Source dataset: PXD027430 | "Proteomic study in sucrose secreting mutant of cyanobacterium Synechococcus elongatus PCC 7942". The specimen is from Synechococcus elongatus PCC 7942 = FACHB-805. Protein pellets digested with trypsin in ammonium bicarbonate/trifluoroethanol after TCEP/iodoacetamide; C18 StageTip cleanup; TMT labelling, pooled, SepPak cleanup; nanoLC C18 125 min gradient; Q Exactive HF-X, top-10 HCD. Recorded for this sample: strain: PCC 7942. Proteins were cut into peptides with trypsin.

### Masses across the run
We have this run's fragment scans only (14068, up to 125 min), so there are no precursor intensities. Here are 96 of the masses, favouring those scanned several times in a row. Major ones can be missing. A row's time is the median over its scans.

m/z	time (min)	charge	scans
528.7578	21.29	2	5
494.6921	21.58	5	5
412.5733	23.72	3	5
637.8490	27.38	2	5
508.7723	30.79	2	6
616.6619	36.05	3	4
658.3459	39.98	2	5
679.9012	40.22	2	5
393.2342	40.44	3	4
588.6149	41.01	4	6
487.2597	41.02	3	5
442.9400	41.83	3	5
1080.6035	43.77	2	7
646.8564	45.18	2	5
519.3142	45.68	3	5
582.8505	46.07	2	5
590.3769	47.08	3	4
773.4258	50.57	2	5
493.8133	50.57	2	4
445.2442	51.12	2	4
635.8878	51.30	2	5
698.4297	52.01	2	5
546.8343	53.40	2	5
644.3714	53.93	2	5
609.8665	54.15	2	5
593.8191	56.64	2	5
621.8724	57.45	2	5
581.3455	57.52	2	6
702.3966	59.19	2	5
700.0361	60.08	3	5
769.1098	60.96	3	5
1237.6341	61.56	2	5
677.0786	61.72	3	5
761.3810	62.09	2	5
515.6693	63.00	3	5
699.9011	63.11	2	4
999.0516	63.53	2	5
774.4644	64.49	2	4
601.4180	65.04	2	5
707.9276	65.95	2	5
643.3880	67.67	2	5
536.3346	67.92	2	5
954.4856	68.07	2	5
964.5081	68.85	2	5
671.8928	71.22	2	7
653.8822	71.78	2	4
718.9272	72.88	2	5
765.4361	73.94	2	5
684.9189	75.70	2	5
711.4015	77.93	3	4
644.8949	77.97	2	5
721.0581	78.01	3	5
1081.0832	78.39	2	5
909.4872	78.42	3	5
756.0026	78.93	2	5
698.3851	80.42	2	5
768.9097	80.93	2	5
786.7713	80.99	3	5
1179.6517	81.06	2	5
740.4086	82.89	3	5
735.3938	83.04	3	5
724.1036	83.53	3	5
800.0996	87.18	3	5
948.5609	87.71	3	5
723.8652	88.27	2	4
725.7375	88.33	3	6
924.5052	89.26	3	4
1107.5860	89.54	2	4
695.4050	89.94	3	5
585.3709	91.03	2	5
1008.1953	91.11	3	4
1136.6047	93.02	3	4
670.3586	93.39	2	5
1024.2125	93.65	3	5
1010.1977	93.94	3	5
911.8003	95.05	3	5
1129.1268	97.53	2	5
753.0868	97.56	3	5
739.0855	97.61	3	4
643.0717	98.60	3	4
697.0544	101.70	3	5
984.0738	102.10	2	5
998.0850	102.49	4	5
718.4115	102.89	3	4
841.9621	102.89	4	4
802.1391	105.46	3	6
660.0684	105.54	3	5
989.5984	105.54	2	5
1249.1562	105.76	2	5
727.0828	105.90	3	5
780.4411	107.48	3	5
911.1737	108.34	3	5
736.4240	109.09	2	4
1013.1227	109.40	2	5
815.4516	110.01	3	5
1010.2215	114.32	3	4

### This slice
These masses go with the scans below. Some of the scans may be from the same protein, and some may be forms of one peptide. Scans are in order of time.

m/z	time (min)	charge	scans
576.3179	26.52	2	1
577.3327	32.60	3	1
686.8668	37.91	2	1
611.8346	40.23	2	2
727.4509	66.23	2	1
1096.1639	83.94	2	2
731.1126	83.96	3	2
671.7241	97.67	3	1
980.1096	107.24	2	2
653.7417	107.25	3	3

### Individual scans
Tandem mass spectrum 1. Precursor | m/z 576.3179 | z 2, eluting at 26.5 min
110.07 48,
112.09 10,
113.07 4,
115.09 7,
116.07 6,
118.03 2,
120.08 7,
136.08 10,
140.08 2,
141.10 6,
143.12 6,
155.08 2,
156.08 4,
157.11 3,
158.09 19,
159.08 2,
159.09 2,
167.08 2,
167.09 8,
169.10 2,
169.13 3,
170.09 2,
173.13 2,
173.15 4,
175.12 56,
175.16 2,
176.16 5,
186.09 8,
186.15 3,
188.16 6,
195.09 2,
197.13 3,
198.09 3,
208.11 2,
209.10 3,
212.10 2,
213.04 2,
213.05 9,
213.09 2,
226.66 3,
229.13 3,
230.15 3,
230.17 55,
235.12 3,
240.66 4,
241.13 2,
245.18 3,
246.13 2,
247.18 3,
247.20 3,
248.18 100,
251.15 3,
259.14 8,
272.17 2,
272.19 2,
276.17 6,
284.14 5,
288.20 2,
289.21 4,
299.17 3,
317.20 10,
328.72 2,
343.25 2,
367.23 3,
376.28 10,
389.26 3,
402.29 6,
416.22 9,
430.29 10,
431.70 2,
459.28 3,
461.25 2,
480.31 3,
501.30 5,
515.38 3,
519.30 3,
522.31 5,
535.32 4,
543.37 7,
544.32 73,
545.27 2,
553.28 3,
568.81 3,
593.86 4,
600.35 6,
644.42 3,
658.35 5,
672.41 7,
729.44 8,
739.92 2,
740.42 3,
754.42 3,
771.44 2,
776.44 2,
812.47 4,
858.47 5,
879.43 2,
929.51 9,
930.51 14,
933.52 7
Sequences that fit:
  [TMT6plex]-SIIEGM[Oxidation]TR: very high
From: Polyribonucleotide nucleotidyltransferase (pnp, Q31KE9)
Fragment matches:
  175.12 y1 +R
  276.17 y2 +T
  317.20 b1 +[TMT6plex]-S
  430.29 b2 +I
  543.37 b3 +I
  672.41 b4 +E
  729.44 b5 +G
  157.11 y1-H2O
  158.09 y1-NH3
  259.14 y2-NH3
  416.22 y4-CH4SO
  545.27 y5-CH4SO
  658.35 y6-CH4SO
  771.44 y7-CH4SO
  812.47 b6-CH4SO
  858.47 b6-H2O
  289.21 a1
  402.29 a2
  515.38 a3
  644.42 a4
  544.32 parent-CH4SO++
  112.09 R-NH3 immonium
  230.17 intact tag

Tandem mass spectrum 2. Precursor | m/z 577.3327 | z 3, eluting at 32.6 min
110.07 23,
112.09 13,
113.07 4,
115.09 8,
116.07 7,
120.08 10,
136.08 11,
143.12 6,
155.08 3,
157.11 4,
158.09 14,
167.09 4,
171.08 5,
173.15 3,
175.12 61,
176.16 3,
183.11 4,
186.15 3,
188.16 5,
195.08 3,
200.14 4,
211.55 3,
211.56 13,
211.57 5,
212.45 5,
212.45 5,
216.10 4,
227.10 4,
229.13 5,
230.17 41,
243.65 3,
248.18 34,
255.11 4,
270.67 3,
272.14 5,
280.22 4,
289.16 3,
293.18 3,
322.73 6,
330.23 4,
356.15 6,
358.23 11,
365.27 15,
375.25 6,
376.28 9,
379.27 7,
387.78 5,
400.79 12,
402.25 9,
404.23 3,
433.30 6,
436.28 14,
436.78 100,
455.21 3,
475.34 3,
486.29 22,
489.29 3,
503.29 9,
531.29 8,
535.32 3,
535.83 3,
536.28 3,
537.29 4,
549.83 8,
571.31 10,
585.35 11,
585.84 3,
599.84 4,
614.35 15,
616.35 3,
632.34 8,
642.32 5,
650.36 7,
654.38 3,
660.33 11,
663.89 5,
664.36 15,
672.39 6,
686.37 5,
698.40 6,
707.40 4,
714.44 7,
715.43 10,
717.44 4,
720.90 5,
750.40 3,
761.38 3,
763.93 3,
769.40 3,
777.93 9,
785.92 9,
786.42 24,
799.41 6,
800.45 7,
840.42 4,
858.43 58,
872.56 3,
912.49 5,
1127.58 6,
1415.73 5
Sequences that fit:
  [TMT6plex]-K[TMT6plex]GIDPEEVSAAR: very high
From: Polyribonucleotide nucleotidyltransferase (pnp, Q31KE9)
Fragment matches:
  175.12 y1 +R
  404.23 y4 +SAA
  503.29 y5 +V
  632.34 y6 +E
  761.38 y7 +E
  858.43 y8 +P
  322.73 b2++ +[TMT6plex]-K[TMT6plex]G
  379.27 b3++ +I
  872.56 b4 +D
  436.78 b4++
  549.83 b6++ +PE
  614.35 b7++ +E
  663.89 b8++ +V
  707.40 b9++ +S
  157.11 y1-H2O
  158.09 y1-NH3
  229.13 y2-NH3
  840.42 y8-H2O
  698.40 b9-H2O++
  356.15 int(PEE)
  455.21 int(IDPE)
  112.09 R-NH3 immonium
  230.17 intact tag
Probably mixed in: [TMT6plex]-QQVSQLREELNR, charge 3, m/z 576.99; its peaks: y2 289.16, y3 402.25, b2 486.29, y4 531.29, b3 585.35, y5 660.33, b4 672.39, b5 800.45

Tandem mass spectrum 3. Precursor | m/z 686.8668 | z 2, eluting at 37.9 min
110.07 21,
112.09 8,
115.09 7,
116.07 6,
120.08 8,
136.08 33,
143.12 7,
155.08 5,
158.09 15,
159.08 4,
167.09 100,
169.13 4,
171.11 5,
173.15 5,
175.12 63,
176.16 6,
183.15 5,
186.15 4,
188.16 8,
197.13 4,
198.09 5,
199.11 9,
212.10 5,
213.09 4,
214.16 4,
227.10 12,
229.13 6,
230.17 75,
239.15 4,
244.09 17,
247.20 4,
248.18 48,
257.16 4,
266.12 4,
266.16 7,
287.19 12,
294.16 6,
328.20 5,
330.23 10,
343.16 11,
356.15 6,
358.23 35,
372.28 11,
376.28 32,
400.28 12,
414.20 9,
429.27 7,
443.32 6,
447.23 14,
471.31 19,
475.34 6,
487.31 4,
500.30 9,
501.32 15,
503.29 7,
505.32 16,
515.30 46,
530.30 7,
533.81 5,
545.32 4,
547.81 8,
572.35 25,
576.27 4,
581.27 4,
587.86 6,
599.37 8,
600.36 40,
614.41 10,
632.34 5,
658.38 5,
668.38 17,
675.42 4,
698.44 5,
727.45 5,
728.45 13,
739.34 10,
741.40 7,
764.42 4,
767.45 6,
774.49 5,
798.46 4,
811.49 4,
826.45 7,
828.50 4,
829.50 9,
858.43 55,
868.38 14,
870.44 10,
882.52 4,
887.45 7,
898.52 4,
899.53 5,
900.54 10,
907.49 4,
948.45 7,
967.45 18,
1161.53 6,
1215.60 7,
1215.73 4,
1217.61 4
Relative to scan 2, the neutral mass is about 357.26 Da lighter. Recurring here: that scan's y1, y5, y6 and y8. Shifted by that mass: that scan's b4 to 515.30 (b3 here).
Sequences that fit:
  [TMT6plex]-GIDPEEVSAAR: very high
From: Polyribonucleotide nucleotidyltransferase (pnp, Q31KE9)
Fragment matches:
  175.12 y1 +R
  503.29 y5
  632.34 y6 +E
  858.43 y8 +PE
  287.19 b1 +[TMT6plex]-G
  400.28 b2 +I
  515.30 b3 +D
  741.40 b5 +PE
  870.44 b6 +E
  158.09 y1-NH3
  229.13 y2-NH3
  372.28 a2
  487.31 a3
  356.15 int(PEE)
  112.09 R-NH3 immonium
  230.17 intact tag

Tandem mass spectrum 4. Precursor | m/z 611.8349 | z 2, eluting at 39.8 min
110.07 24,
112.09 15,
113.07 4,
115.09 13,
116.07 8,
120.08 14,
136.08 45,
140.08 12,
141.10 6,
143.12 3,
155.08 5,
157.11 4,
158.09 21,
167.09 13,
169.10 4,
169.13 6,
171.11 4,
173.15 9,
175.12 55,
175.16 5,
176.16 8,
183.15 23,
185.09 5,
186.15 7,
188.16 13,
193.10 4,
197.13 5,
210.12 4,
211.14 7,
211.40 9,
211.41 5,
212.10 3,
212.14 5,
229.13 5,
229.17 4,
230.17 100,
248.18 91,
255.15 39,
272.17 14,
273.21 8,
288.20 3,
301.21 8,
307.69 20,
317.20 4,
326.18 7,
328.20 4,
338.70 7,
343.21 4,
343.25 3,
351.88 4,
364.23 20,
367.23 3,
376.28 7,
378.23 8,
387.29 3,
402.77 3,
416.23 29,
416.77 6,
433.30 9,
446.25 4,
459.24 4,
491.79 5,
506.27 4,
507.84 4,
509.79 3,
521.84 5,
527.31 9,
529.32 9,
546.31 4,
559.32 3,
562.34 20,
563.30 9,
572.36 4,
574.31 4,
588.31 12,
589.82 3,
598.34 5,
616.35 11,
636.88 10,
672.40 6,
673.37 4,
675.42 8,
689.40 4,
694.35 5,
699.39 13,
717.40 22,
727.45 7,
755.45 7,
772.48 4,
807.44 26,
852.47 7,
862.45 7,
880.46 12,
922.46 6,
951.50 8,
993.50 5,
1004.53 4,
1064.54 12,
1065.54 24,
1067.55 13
Sequences that fit:
  [TMT6plex]-ADLSTYAPR: very high
From: Polyribonucleotide nucleotidyltransferase (pnp, Q31KE9)
Fragment matches:
  175.12 y1 +R
  272.17 y2 +P
  343.21 y3 +A
  506.27 y4 +Y
  694.35 y6 +ST
  807.44 y7 +L
  922.46 y8 +D
  301.21 b1 +[TMT6plex]-A
  416.23 b2 +D
  529.32 b3 +L
  616.35 b4 +S
  717.40 b5 +T
  880.46 b6 +Y
  951.50 b7 +A
  157.11 y1-H2O
  158.09 y1-NH3
  255.15 y2-NH3
  326.18 y3-NH3
  598.34 b4-H2O
  699.39 b5-H2O
  862.45 b6-H2O
  273.21 a1
  689.40 a5
  852.47 a6
  112.09 R-NH3 immonium
  136.08 Y immonium
  230.17 intact tag

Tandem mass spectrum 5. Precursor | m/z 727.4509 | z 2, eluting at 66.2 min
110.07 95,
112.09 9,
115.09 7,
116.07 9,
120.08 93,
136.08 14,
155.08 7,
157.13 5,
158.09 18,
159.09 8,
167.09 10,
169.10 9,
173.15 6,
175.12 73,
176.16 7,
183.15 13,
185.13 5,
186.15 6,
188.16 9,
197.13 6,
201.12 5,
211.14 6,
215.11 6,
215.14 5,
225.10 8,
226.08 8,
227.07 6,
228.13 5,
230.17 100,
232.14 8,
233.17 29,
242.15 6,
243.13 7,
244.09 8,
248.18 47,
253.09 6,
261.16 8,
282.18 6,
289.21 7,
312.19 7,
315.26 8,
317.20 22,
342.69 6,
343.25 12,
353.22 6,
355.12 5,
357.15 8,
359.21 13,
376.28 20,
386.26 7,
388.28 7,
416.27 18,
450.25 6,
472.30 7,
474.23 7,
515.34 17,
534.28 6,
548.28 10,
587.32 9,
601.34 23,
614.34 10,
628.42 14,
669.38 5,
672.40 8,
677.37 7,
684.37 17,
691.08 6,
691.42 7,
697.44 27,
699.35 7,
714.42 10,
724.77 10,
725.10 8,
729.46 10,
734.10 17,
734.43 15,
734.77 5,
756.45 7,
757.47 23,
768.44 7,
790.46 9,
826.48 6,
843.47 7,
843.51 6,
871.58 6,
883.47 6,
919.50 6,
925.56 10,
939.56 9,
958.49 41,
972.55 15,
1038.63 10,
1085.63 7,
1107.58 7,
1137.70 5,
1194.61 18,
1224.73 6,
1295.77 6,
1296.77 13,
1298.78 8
Sequences that fit:
  [TMT6plex]-SVVLEPAIALGR: very high
From: Gamma-glutamyltransferase. Threonine peptidase. MEROPS family T03 (Synpcc7942_0185, Q31RV2)
Fragment matches:
  175.12 y1 +R
  232.14 y2 +G
  697.44 y7
  826.48 y8 +E
  939.56 y9 +L
  1137.70 y11 +VV
  317.20 b1 +[TMT6plex]-S
  416.27 b2 +V
  515.34 b3 +V
  628.42 b4 +L
  757.47 b5 +E
  925.56 b7 +PA
  1038.63 b8 +I
  158.09 y1-NH3
  215.11 y2-NH3
  289.21 a1
  388.28 a2
  242.15 int(ALG)
  282.18 int(PAI)
  353.22 int(PAIA)
  112.09 R-NH3 immonium
  230.17 intact tag

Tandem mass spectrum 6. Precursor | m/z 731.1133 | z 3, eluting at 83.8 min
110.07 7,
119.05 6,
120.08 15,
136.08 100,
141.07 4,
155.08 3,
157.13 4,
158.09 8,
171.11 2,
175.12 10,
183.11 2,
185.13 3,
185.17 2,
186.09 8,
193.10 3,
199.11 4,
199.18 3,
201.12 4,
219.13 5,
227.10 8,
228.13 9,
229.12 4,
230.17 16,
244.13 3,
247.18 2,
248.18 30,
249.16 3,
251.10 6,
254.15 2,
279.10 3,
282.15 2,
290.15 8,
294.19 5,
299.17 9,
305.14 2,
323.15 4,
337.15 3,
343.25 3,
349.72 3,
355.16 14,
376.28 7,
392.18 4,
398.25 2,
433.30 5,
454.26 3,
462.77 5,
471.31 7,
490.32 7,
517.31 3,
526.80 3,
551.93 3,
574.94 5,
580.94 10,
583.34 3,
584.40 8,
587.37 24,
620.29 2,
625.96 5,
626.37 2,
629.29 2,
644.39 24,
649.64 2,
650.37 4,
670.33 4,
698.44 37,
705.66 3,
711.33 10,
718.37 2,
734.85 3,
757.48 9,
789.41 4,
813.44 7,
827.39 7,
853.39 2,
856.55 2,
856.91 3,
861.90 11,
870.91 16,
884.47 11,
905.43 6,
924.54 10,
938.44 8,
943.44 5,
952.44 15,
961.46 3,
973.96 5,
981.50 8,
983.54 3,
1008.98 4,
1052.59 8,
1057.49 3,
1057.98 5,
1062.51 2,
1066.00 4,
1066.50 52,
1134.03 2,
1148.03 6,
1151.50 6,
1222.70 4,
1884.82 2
Sequences that fit:
  [TMT6plex]-IQINPEQIGLVIGPGGK[TMT6plex]: very high
From: Polyribonucleotide nucleotidyltransferase (pnp, Q31KE9)
Fragment matches:
  376.28 y1 +K[TMT6plex]
  433.30 y2 +G
  490.32 y3 +G
  587.37 y4 +P
  294.19 y4++
  644.39 y5 +G
  757.48 y6 +I
  856.55 y7 +V
  343.25 b1 +[TMT6plex]-I
  471.31 b2 +Q
  584.40 b3 +I
  698.44 b4 +N
  924.54 b6 +PE
  1052.59 b7 +Q
  1222.70 b9 +IG
  299.17 int(QIG)
  337.15 int(PEQ-H2O)
  355.16 int(PEQ)
  230.17 intact tag

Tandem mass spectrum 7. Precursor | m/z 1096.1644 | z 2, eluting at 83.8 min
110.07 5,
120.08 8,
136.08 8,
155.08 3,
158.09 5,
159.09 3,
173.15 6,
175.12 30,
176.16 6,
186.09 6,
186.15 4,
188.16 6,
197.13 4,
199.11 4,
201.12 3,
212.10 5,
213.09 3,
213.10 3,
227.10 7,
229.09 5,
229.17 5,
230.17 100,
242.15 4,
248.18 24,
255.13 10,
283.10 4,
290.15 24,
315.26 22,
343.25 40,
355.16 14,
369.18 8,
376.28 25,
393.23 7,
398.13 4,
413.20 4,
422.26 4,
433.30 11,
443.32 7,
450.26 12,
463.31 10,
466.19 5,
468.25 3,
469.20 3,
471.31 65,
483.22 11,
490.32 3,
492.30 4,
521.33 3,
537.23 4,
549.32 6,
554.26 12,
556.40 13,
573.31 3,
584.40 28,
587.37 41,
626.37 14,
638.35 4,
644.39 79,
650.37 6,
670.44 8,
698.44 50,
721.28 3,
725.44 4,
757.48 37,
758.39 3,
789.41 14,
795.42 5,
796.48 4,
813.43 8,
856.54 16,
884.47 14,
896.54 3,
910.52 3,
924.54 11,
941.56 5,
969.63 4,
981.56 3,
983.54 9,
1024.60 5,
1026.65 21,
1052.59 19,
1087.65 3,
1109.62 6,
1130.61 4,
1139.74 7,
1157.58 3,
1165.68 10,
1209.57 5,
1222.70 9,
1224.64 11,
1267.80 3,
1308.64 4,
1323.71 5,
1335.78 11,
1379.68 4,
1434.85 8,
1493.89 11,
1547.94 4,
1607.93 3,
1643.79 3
The same neutral mass as scan 6, in a different charge state and at about the same time. The peaks in common include that scan's b9, y1, y2, y3, y4, y5, y6 and y7.
Sequences that fit:
  [TMT6plex]-IQINPEQIGLVIGPGGK[TMT6plex]: very high
From: Polyribonucleotide nucleotidyltransferase (pnp, Q31KE9)
Fragment matches:
  376.28 y1 +K[TMT6plex]
  433.30 y2 +G
  490.32 y3 +G
  587.37 y4 +P
  644.39 y5 +G
  757.48 y6 +I
  856.54 y7 +V
  969.63 y8 +L
  1026.65 y9 +G
  1139.74 y10 +I
  1267.80 y11 +Q
  1493.89 y13 +PE
  1607.93 y14 +N
  343.25 b1 +[TMT6plex]-I
  471.31 b2 +Q
  584.40 b3 +I
  698.44 b4 +N
  924.54 b6 +PE
  1052.59 b7 +Q
  1165.68 b8 +I
  1222.70 b9 +G
  1335.78 b10 +L
  1434.85 b11 +V
  1547.94 b12 +I
  315.26 a1
  443.32 a2
  556.40 a3
  670.44 a4
  896.54 a6
  1024.60 a7
  1087.65 parent-NH3++
  155.08 int(GP)
  199.11 int(PE-CO)
  212.10 int(NP)
  227.10 int(PE)
  242.15 int(QI)
  355.16 int(PEQ)
  468.25 int(PEQI)
  469.20 int(NPEQ)
  638.35 int(PEQIGL)
  230.17 intact tag

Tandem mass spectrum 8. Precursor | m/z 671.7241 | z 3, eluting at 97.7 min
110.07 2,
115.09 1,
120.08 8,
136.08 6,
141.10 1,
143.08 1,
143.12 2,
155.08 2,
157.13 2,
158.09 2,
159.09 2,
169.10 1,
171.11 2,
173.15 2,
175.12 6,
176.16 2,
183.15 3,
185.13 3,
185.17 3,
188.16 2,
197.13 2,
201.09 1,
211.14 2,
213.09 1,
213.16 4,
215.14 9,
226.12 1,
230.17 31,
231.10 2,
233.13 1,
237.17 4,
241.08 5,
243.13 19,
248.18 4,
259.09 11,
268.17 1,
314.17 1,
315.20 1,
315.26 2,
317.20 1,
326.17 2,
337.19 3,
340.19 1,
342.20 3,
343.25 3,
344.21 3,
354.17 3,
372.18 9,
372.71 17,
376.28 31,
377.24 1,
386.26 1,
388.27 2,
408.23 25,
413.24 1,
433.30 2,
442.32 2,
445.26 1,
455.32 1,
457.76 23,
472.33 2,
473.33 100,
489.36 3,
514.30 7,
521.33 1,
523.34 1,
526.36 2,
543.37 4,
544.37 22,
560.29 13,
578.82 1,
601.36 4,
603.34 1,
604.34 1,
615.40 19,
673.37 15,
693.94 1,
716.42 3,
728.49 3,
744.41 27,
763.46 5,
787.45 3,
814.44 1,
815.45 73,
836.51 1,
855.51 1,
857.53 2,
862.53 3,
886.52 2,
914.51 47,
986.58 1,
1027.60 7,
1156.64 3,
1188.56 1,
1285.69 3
Sequences that fit:
  [TMT6plex]-NTDLAAVLEELAAPK[TMT6plex]: very high
From: Gamma-glutamyltransferase. Threonine peptidase. MEROPS family T03 (Synpcc7942_0185, Q31RV2)
Fragment matches:
  376.28 y1 +K[TMT6plex]
  473.33 y2 +P
  237.17 y2++
  544.37 y3 +A
  615.40 y4 +A
  728.49 y5 +L
  857.53 y6 +E
  986.58 y7 +E
  344.21 b1 +[TMT6plex]-N
  445.26 b2 +T
  560.29 b3 +D
  673.37 b4 +L
  744.41 b5 +A
  815.45 b6 +A
  914.51 b7 +V
  1027.60 b8 +L
  1156.64 b9 +E
  1285.69 b10 +E
  455.32 y2-H2O
  526.36 y3-H2O
  716.42 a5
  787.45 a6
  886.52 a7
  115.09 int(AA-CO)
  141.10 int(AP-CO)
  143.08 int(AA)
  143.12 int(AV-CO)
  157.13 int(LA-CO)
  169.10 int(AP)
  171.11 int(AV)
  185.13 int(LA)
  185.17 int(VL-CO)
  213.16 int(VL)
  215.14 int(LE-CO)
  231.10 int(EE-CO)
  241.08 int(EE-H2O)
  243.13 int(LE)
  259.09 int(EE)
  314.17 int(ELA)
  342.20 int(VLE)
  354.17 int(LEE-H2O)
  372.18 int(LEE)
  413.24 int(AVLE)
  230.17 intact tag

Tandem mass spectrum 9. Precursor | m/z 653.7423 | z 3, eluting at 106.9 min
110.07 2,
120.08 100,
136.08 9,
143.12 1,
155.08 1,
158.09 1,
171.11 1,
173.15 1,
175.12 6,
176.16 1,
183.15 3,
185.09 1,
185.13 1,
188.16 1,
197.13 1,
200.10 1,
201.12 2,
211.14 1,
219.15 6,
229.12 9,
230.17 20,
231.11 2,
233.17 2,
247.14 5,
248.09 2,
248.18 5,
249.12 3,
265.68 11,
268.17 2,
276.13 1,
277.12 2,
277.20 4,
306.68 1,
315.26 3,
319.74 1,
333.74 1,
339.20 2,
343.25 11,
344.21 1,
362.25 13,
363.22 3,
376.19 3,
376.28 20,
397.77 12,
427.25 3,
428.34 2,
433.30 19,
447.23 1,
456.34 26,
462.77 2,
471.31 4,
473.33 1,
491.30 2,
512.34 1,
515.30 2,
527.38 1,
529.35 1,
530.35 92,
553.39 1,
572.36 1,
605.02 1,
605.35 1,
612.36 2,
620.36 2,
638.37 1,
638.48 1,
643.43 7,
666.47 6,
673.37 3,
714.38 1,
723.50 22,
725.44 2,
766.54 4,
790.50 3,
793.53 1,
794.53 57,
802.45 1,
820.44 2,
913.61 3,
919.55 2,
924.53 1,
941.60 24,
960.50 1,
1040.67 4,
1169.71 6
Sequences that fit:
  [TMT6plex]-IIPIGAFVEFLPGK[TMT6plex]: very high
From: Polyribonucleotide nucleotidyltransferase (pnp, Q31KE9)
Fragment matches:
  376.28 y1 +K[TMT6plex]
  433.30 y2 +G
  530.35 y3 +P
  265.68 y3++
  643.43 y4 +L
  790.50 y5 +F
  919.55 y6 +E
  343.25 b1 +[TMT6plex]-I
  456.34 b2 +I
  553.39 b3 +P
  666.47 b4 +I
  723.50 b5 +G
  794.53 b6 +A
  941.60 b7 +F
  1040.67 b8 +V
  1169.71 b9 +E
  512.34 y3-H2O
  638.37 y10-H2O++
  315.26 a1
  428.34 a2
  638.48 a4
  766.54 a6
  913.61 a7
  143.12 int(IG-CO)
  155.08 int(PG)
  171.11 int(IG)
  183.15 int(IP-CO)
  201.12 int(VE-CO)
  211.14 int(IP)
  219.15 int(FV-CO)
  229.12 int(VE)
  247.14 int(FV)
  249.12 int(EF-CO)
  268.17 int(PIG)
  276.13 int(GAF)
  277.12 int(EF)
  339.20 int(PIGA)
  376.19 int(FVE)
  120.08 F immonium
  230.17 intact tag

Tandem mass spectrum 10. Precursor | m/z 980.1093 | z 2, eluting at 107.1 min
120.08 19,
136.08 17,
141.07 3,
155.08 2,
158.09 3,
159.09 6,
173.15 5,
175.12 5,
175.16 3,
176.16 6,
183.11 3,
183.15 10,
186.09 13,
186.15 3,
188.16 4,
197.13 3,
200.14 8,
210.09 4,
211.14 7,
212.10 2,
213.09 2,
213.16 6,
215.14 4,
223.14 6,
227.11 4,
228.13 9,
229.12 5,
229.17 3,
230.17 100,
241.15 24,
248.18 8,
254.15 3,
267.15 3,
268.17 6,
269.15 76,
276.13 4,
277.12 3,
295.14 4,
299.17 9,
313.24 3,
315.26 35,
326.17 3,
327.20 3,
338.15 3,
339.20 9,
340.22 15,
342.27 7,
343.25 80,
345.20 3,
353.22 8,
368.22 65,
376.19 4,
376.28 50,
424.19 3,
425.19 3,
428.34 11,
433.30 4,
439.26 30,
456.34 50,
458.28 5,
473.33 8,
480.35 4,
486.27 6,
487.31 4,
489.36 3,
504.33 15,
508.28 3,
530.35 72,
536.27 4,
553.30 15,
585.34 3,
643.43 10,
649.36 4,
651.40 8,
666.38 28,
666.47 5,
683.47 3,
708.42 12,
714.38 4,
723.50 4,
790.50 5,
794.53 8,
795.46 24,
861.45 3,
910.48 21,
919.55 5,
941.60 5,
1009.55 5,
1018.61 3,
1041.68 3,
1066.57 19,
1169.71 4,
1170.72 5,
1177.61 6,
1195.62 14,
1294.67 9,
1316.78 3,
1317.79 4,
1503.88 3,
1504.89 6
The same neutral mass as scan 9, in a different charge state and at about the same time. Shared peaks include scan 9's b7, b9, y1, y2, y3, y4, y5 and y6.
Sequences that fit:
  [TMT6plex]-IIPIGAFVEFLPGK[TMT6plex]: very high
From: Polyribonucleotide nucleotidyltransferase (pnp, Q31KE9)
Fragment matches:
  376.28 y1 +K[TMT6plex]
  433.30 y2 +G
  530.35 y3 +P
  643.43 y4 +L
  790.50 y5 +F
  919.55 y6 +E
  1018.61 y7 +V
  1503.88 y12
  343.25 b1 +[TMT6plex]-I
  456.34 b2 +I
  666.47 b4 +PI
  723.50 b5 +G
  794.53 b6 +A
  941.60 b7 +F
  1169.71 b9 +VE
  1316.78 b10 +F
  315.26 a1
  428.34 a2
  268.17 int(PIG)
  276.13 int(GAF)
  339.20 int(PIGA)
  376.19 int(FVE)
  486.27 int(PIGAF)
  585.34 int(PIGAFV)
  120.08 F immonium
  230.17 intact tag
  1170.72 b9 isotope
  1317.79 b10 isotope
  1504.89 y12 isotope

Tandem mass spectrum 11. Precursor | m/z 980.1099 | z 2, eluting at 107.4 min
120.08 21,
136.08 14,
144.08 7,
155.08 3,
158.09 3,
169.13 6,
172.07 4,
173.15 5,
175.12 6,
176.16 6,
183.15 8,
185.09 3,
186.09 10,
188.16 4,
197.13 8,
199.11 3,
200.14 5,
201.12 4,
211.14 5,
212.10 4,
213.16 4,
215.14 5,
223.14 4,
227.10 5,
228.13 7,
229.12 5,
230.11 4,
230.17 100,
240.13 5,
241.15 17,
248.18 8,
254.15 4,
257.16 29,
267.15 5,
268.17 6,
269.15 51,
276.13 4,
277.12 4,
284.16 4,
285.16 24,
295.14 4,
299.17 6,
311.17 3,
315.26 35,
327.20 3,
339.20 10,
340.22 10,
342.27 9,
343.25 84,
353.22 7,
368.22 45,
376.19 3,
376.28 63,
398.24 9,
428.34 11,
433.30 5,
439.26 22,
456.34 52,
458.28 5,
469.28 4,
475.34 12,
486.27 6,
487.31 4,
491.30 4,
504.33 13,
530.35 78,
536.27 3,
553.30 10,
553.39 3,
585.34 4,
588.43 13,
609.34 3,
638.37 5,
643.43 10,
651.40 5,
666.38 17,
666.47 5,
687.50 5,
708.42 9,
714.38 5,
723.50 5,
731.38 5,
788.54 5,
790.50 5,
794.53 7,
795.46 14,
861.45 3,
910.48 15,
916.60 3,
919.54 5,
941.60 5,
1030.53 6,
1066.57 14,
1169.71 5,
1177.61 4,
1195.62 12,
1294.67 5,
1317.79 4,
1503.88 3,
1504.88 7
The same neutral mass as scan 9, at another charge. Recurring here: that scan's b7, b9, y1, y2, y3, y4, y5 and y6.
Sequences that fit:
  [TMT6plex]-IIPIGAFVEFLPGK[TMT6plex]: very high
From: Polyribonucleotide nucleotidyltransferase (pnp, Q31KE9)
Fragment matches:
  376.28 y1 +K[TMT6plex]
  433.30 y2 +G
  530.35 y3 +P
  643.43 y4 +L
  790.50 y5 +F
  919.54 y6 +E
  1503.88 y12
  343.25 b1 +[TMT6plex]-I
  456.34 b2 +I
  553.39 b3 +P
  666.47 b4 +I
  723.50 b5 +G
  794.53 b6 +A
  941.60 b7 +F
  1169.71 b9 +VE
  638.37 y10-H2O++
  315.26 a1
  428.34 a2
  268.17 int(PIG)
  276.13 int(GAF)
  339.20 int(PIGA)
  376.19 int(FVE)
  486.27 int(PIGAF)
  585.34 int(PIGAFV)
  120.08 F immonium
  230.17 intact tag

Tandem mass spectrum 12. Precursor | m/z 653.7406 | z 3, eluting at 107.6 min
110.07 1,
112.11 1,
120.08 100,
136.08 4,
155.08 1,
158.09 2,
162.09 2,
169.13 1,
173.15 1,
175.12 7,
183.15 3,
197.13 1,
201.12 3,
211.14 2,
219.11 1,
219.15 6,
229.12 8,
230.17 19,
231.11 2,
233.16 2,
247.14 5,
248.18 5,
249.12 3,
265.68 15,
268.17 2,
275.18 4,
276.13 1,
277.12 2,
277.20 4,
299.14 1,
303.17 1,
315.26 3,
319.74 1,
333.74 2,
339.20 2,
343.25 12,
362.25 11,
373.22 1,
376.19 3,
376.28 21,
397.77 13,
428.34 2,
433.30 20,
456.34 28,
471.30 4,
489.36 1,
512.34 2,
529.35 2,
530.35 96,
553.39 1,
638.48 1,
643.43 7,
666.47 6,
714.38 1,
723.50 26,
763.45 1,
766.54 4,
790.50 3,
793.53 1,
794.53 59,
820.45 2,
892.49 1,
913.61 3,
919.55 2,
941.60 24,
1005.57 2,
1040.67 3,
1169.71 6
Same neutral mass as scan 10, in a different charge state. Shared peaks include scan 10's b7, b9, y1, y2, y3, y4, y5 and y6.
Sequences that fit:
  [TMT6plex]-IIPIGAFVEFLPGK[TMT6plex]: very high
From: Polyribonucleotide nucleotidyltransferase (pnp, Q31KE9)
Fragment matches:
  376.28 y1 +K[TMT6plex]
  433.30 y2 +G
  530.35 y3 +P
  265.68 y3++
  643.43 y4 +L
  790.50 y5 +F
  919.55 y6 +E
  343.25 b1 +[TMT6plex]-I
  456.34 b2 +I
  553.39 b3 +P
  666.47 b4 +I
  723.50 b5 +G
  794.53 b6 +A
  941.60 b7 +F
  1040.67 b8 +V
  1169.71 b9 +E
  512.34 y3-H2O
  315.26 a1
  428.34 a2
  638.48 a4
  766.54 a6
  913.61 a7
  155.08 int(PG)
  183.15 int(IP-CO)
  201.12 int(VE-CO)
  211.14 int(IP)
  219.11 int(AF)
  219.15 int(FV-CO)
  229.12 int(VE)
  247.14 int(FV)
  249.12 int(EF-CO)
  268.17 int(PIG)
  276.13 int(GAF)
  277.12 int(EF)
  339.20 int(PIGA)
  376.19 int(FVE)
  120.08 F immonium
  230.17 intact tag

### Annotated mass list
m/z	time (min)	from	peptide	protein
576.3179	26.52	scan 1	[TMT6plex]-SIIEGM[Oxidation]TR	pnp
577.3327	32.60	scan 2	[TMT6plex]-K[TMT6plex]GIDPEEVSAAR	pnp
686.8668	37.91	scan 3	[TMT6plex]-GIDPEEVSAAR	pnp
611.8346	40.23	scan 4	[TMT6plex]-ADLSTYAPR	pnp
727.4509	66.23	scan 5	[TMT6plex]-SVVLEPAIALGR	Gamma-glutamyltransferase. Threonine peptidase. MEROPS family T03 (Q31RV2)
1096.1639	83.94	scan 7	[TMT6plex]-IQINPEQIGLVIGPGGK[TMT6plex]	pnp
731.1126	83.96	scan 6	[TMT6plex]-IQINPEQIGLVIGPGGK[TMT6plex]	pnp
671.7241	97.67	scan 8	[TMT6plex]-NTDLAAVLEELAAPK[TMT6plex]	Gamma-glutamyltransferase. Threonine peptidase. MEROPS family T03 (Q31RV2)
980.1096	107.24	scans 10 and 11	[TMT6plex]-IIPIGAFVEFLPGK[TMT6plex]	pnp
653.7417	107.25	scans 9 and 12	[TMT6plex]-IIPIGAFVEFLPGK[TMT6plex]	pnp

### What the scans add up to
- Scans 1, 2, 3, 4, 6, 7, 9, 10, 11 and 12: 6 peptides of Polyribonucleotide nucleotidyltransferase (pnp, Q31KE9). These scans cover residues 555-563, 567-583, 619-626, 641-654 and 699-710 of its 716 residues.
- Scans 5 and 8: 2 peptides of Gamma-glutamyltransferase. Threonine peptidase. MEROPS family T03 (Synpcc7942_0185, Q31RV2). These scans cover residues 127-138 and 183-197 of its 508 residues.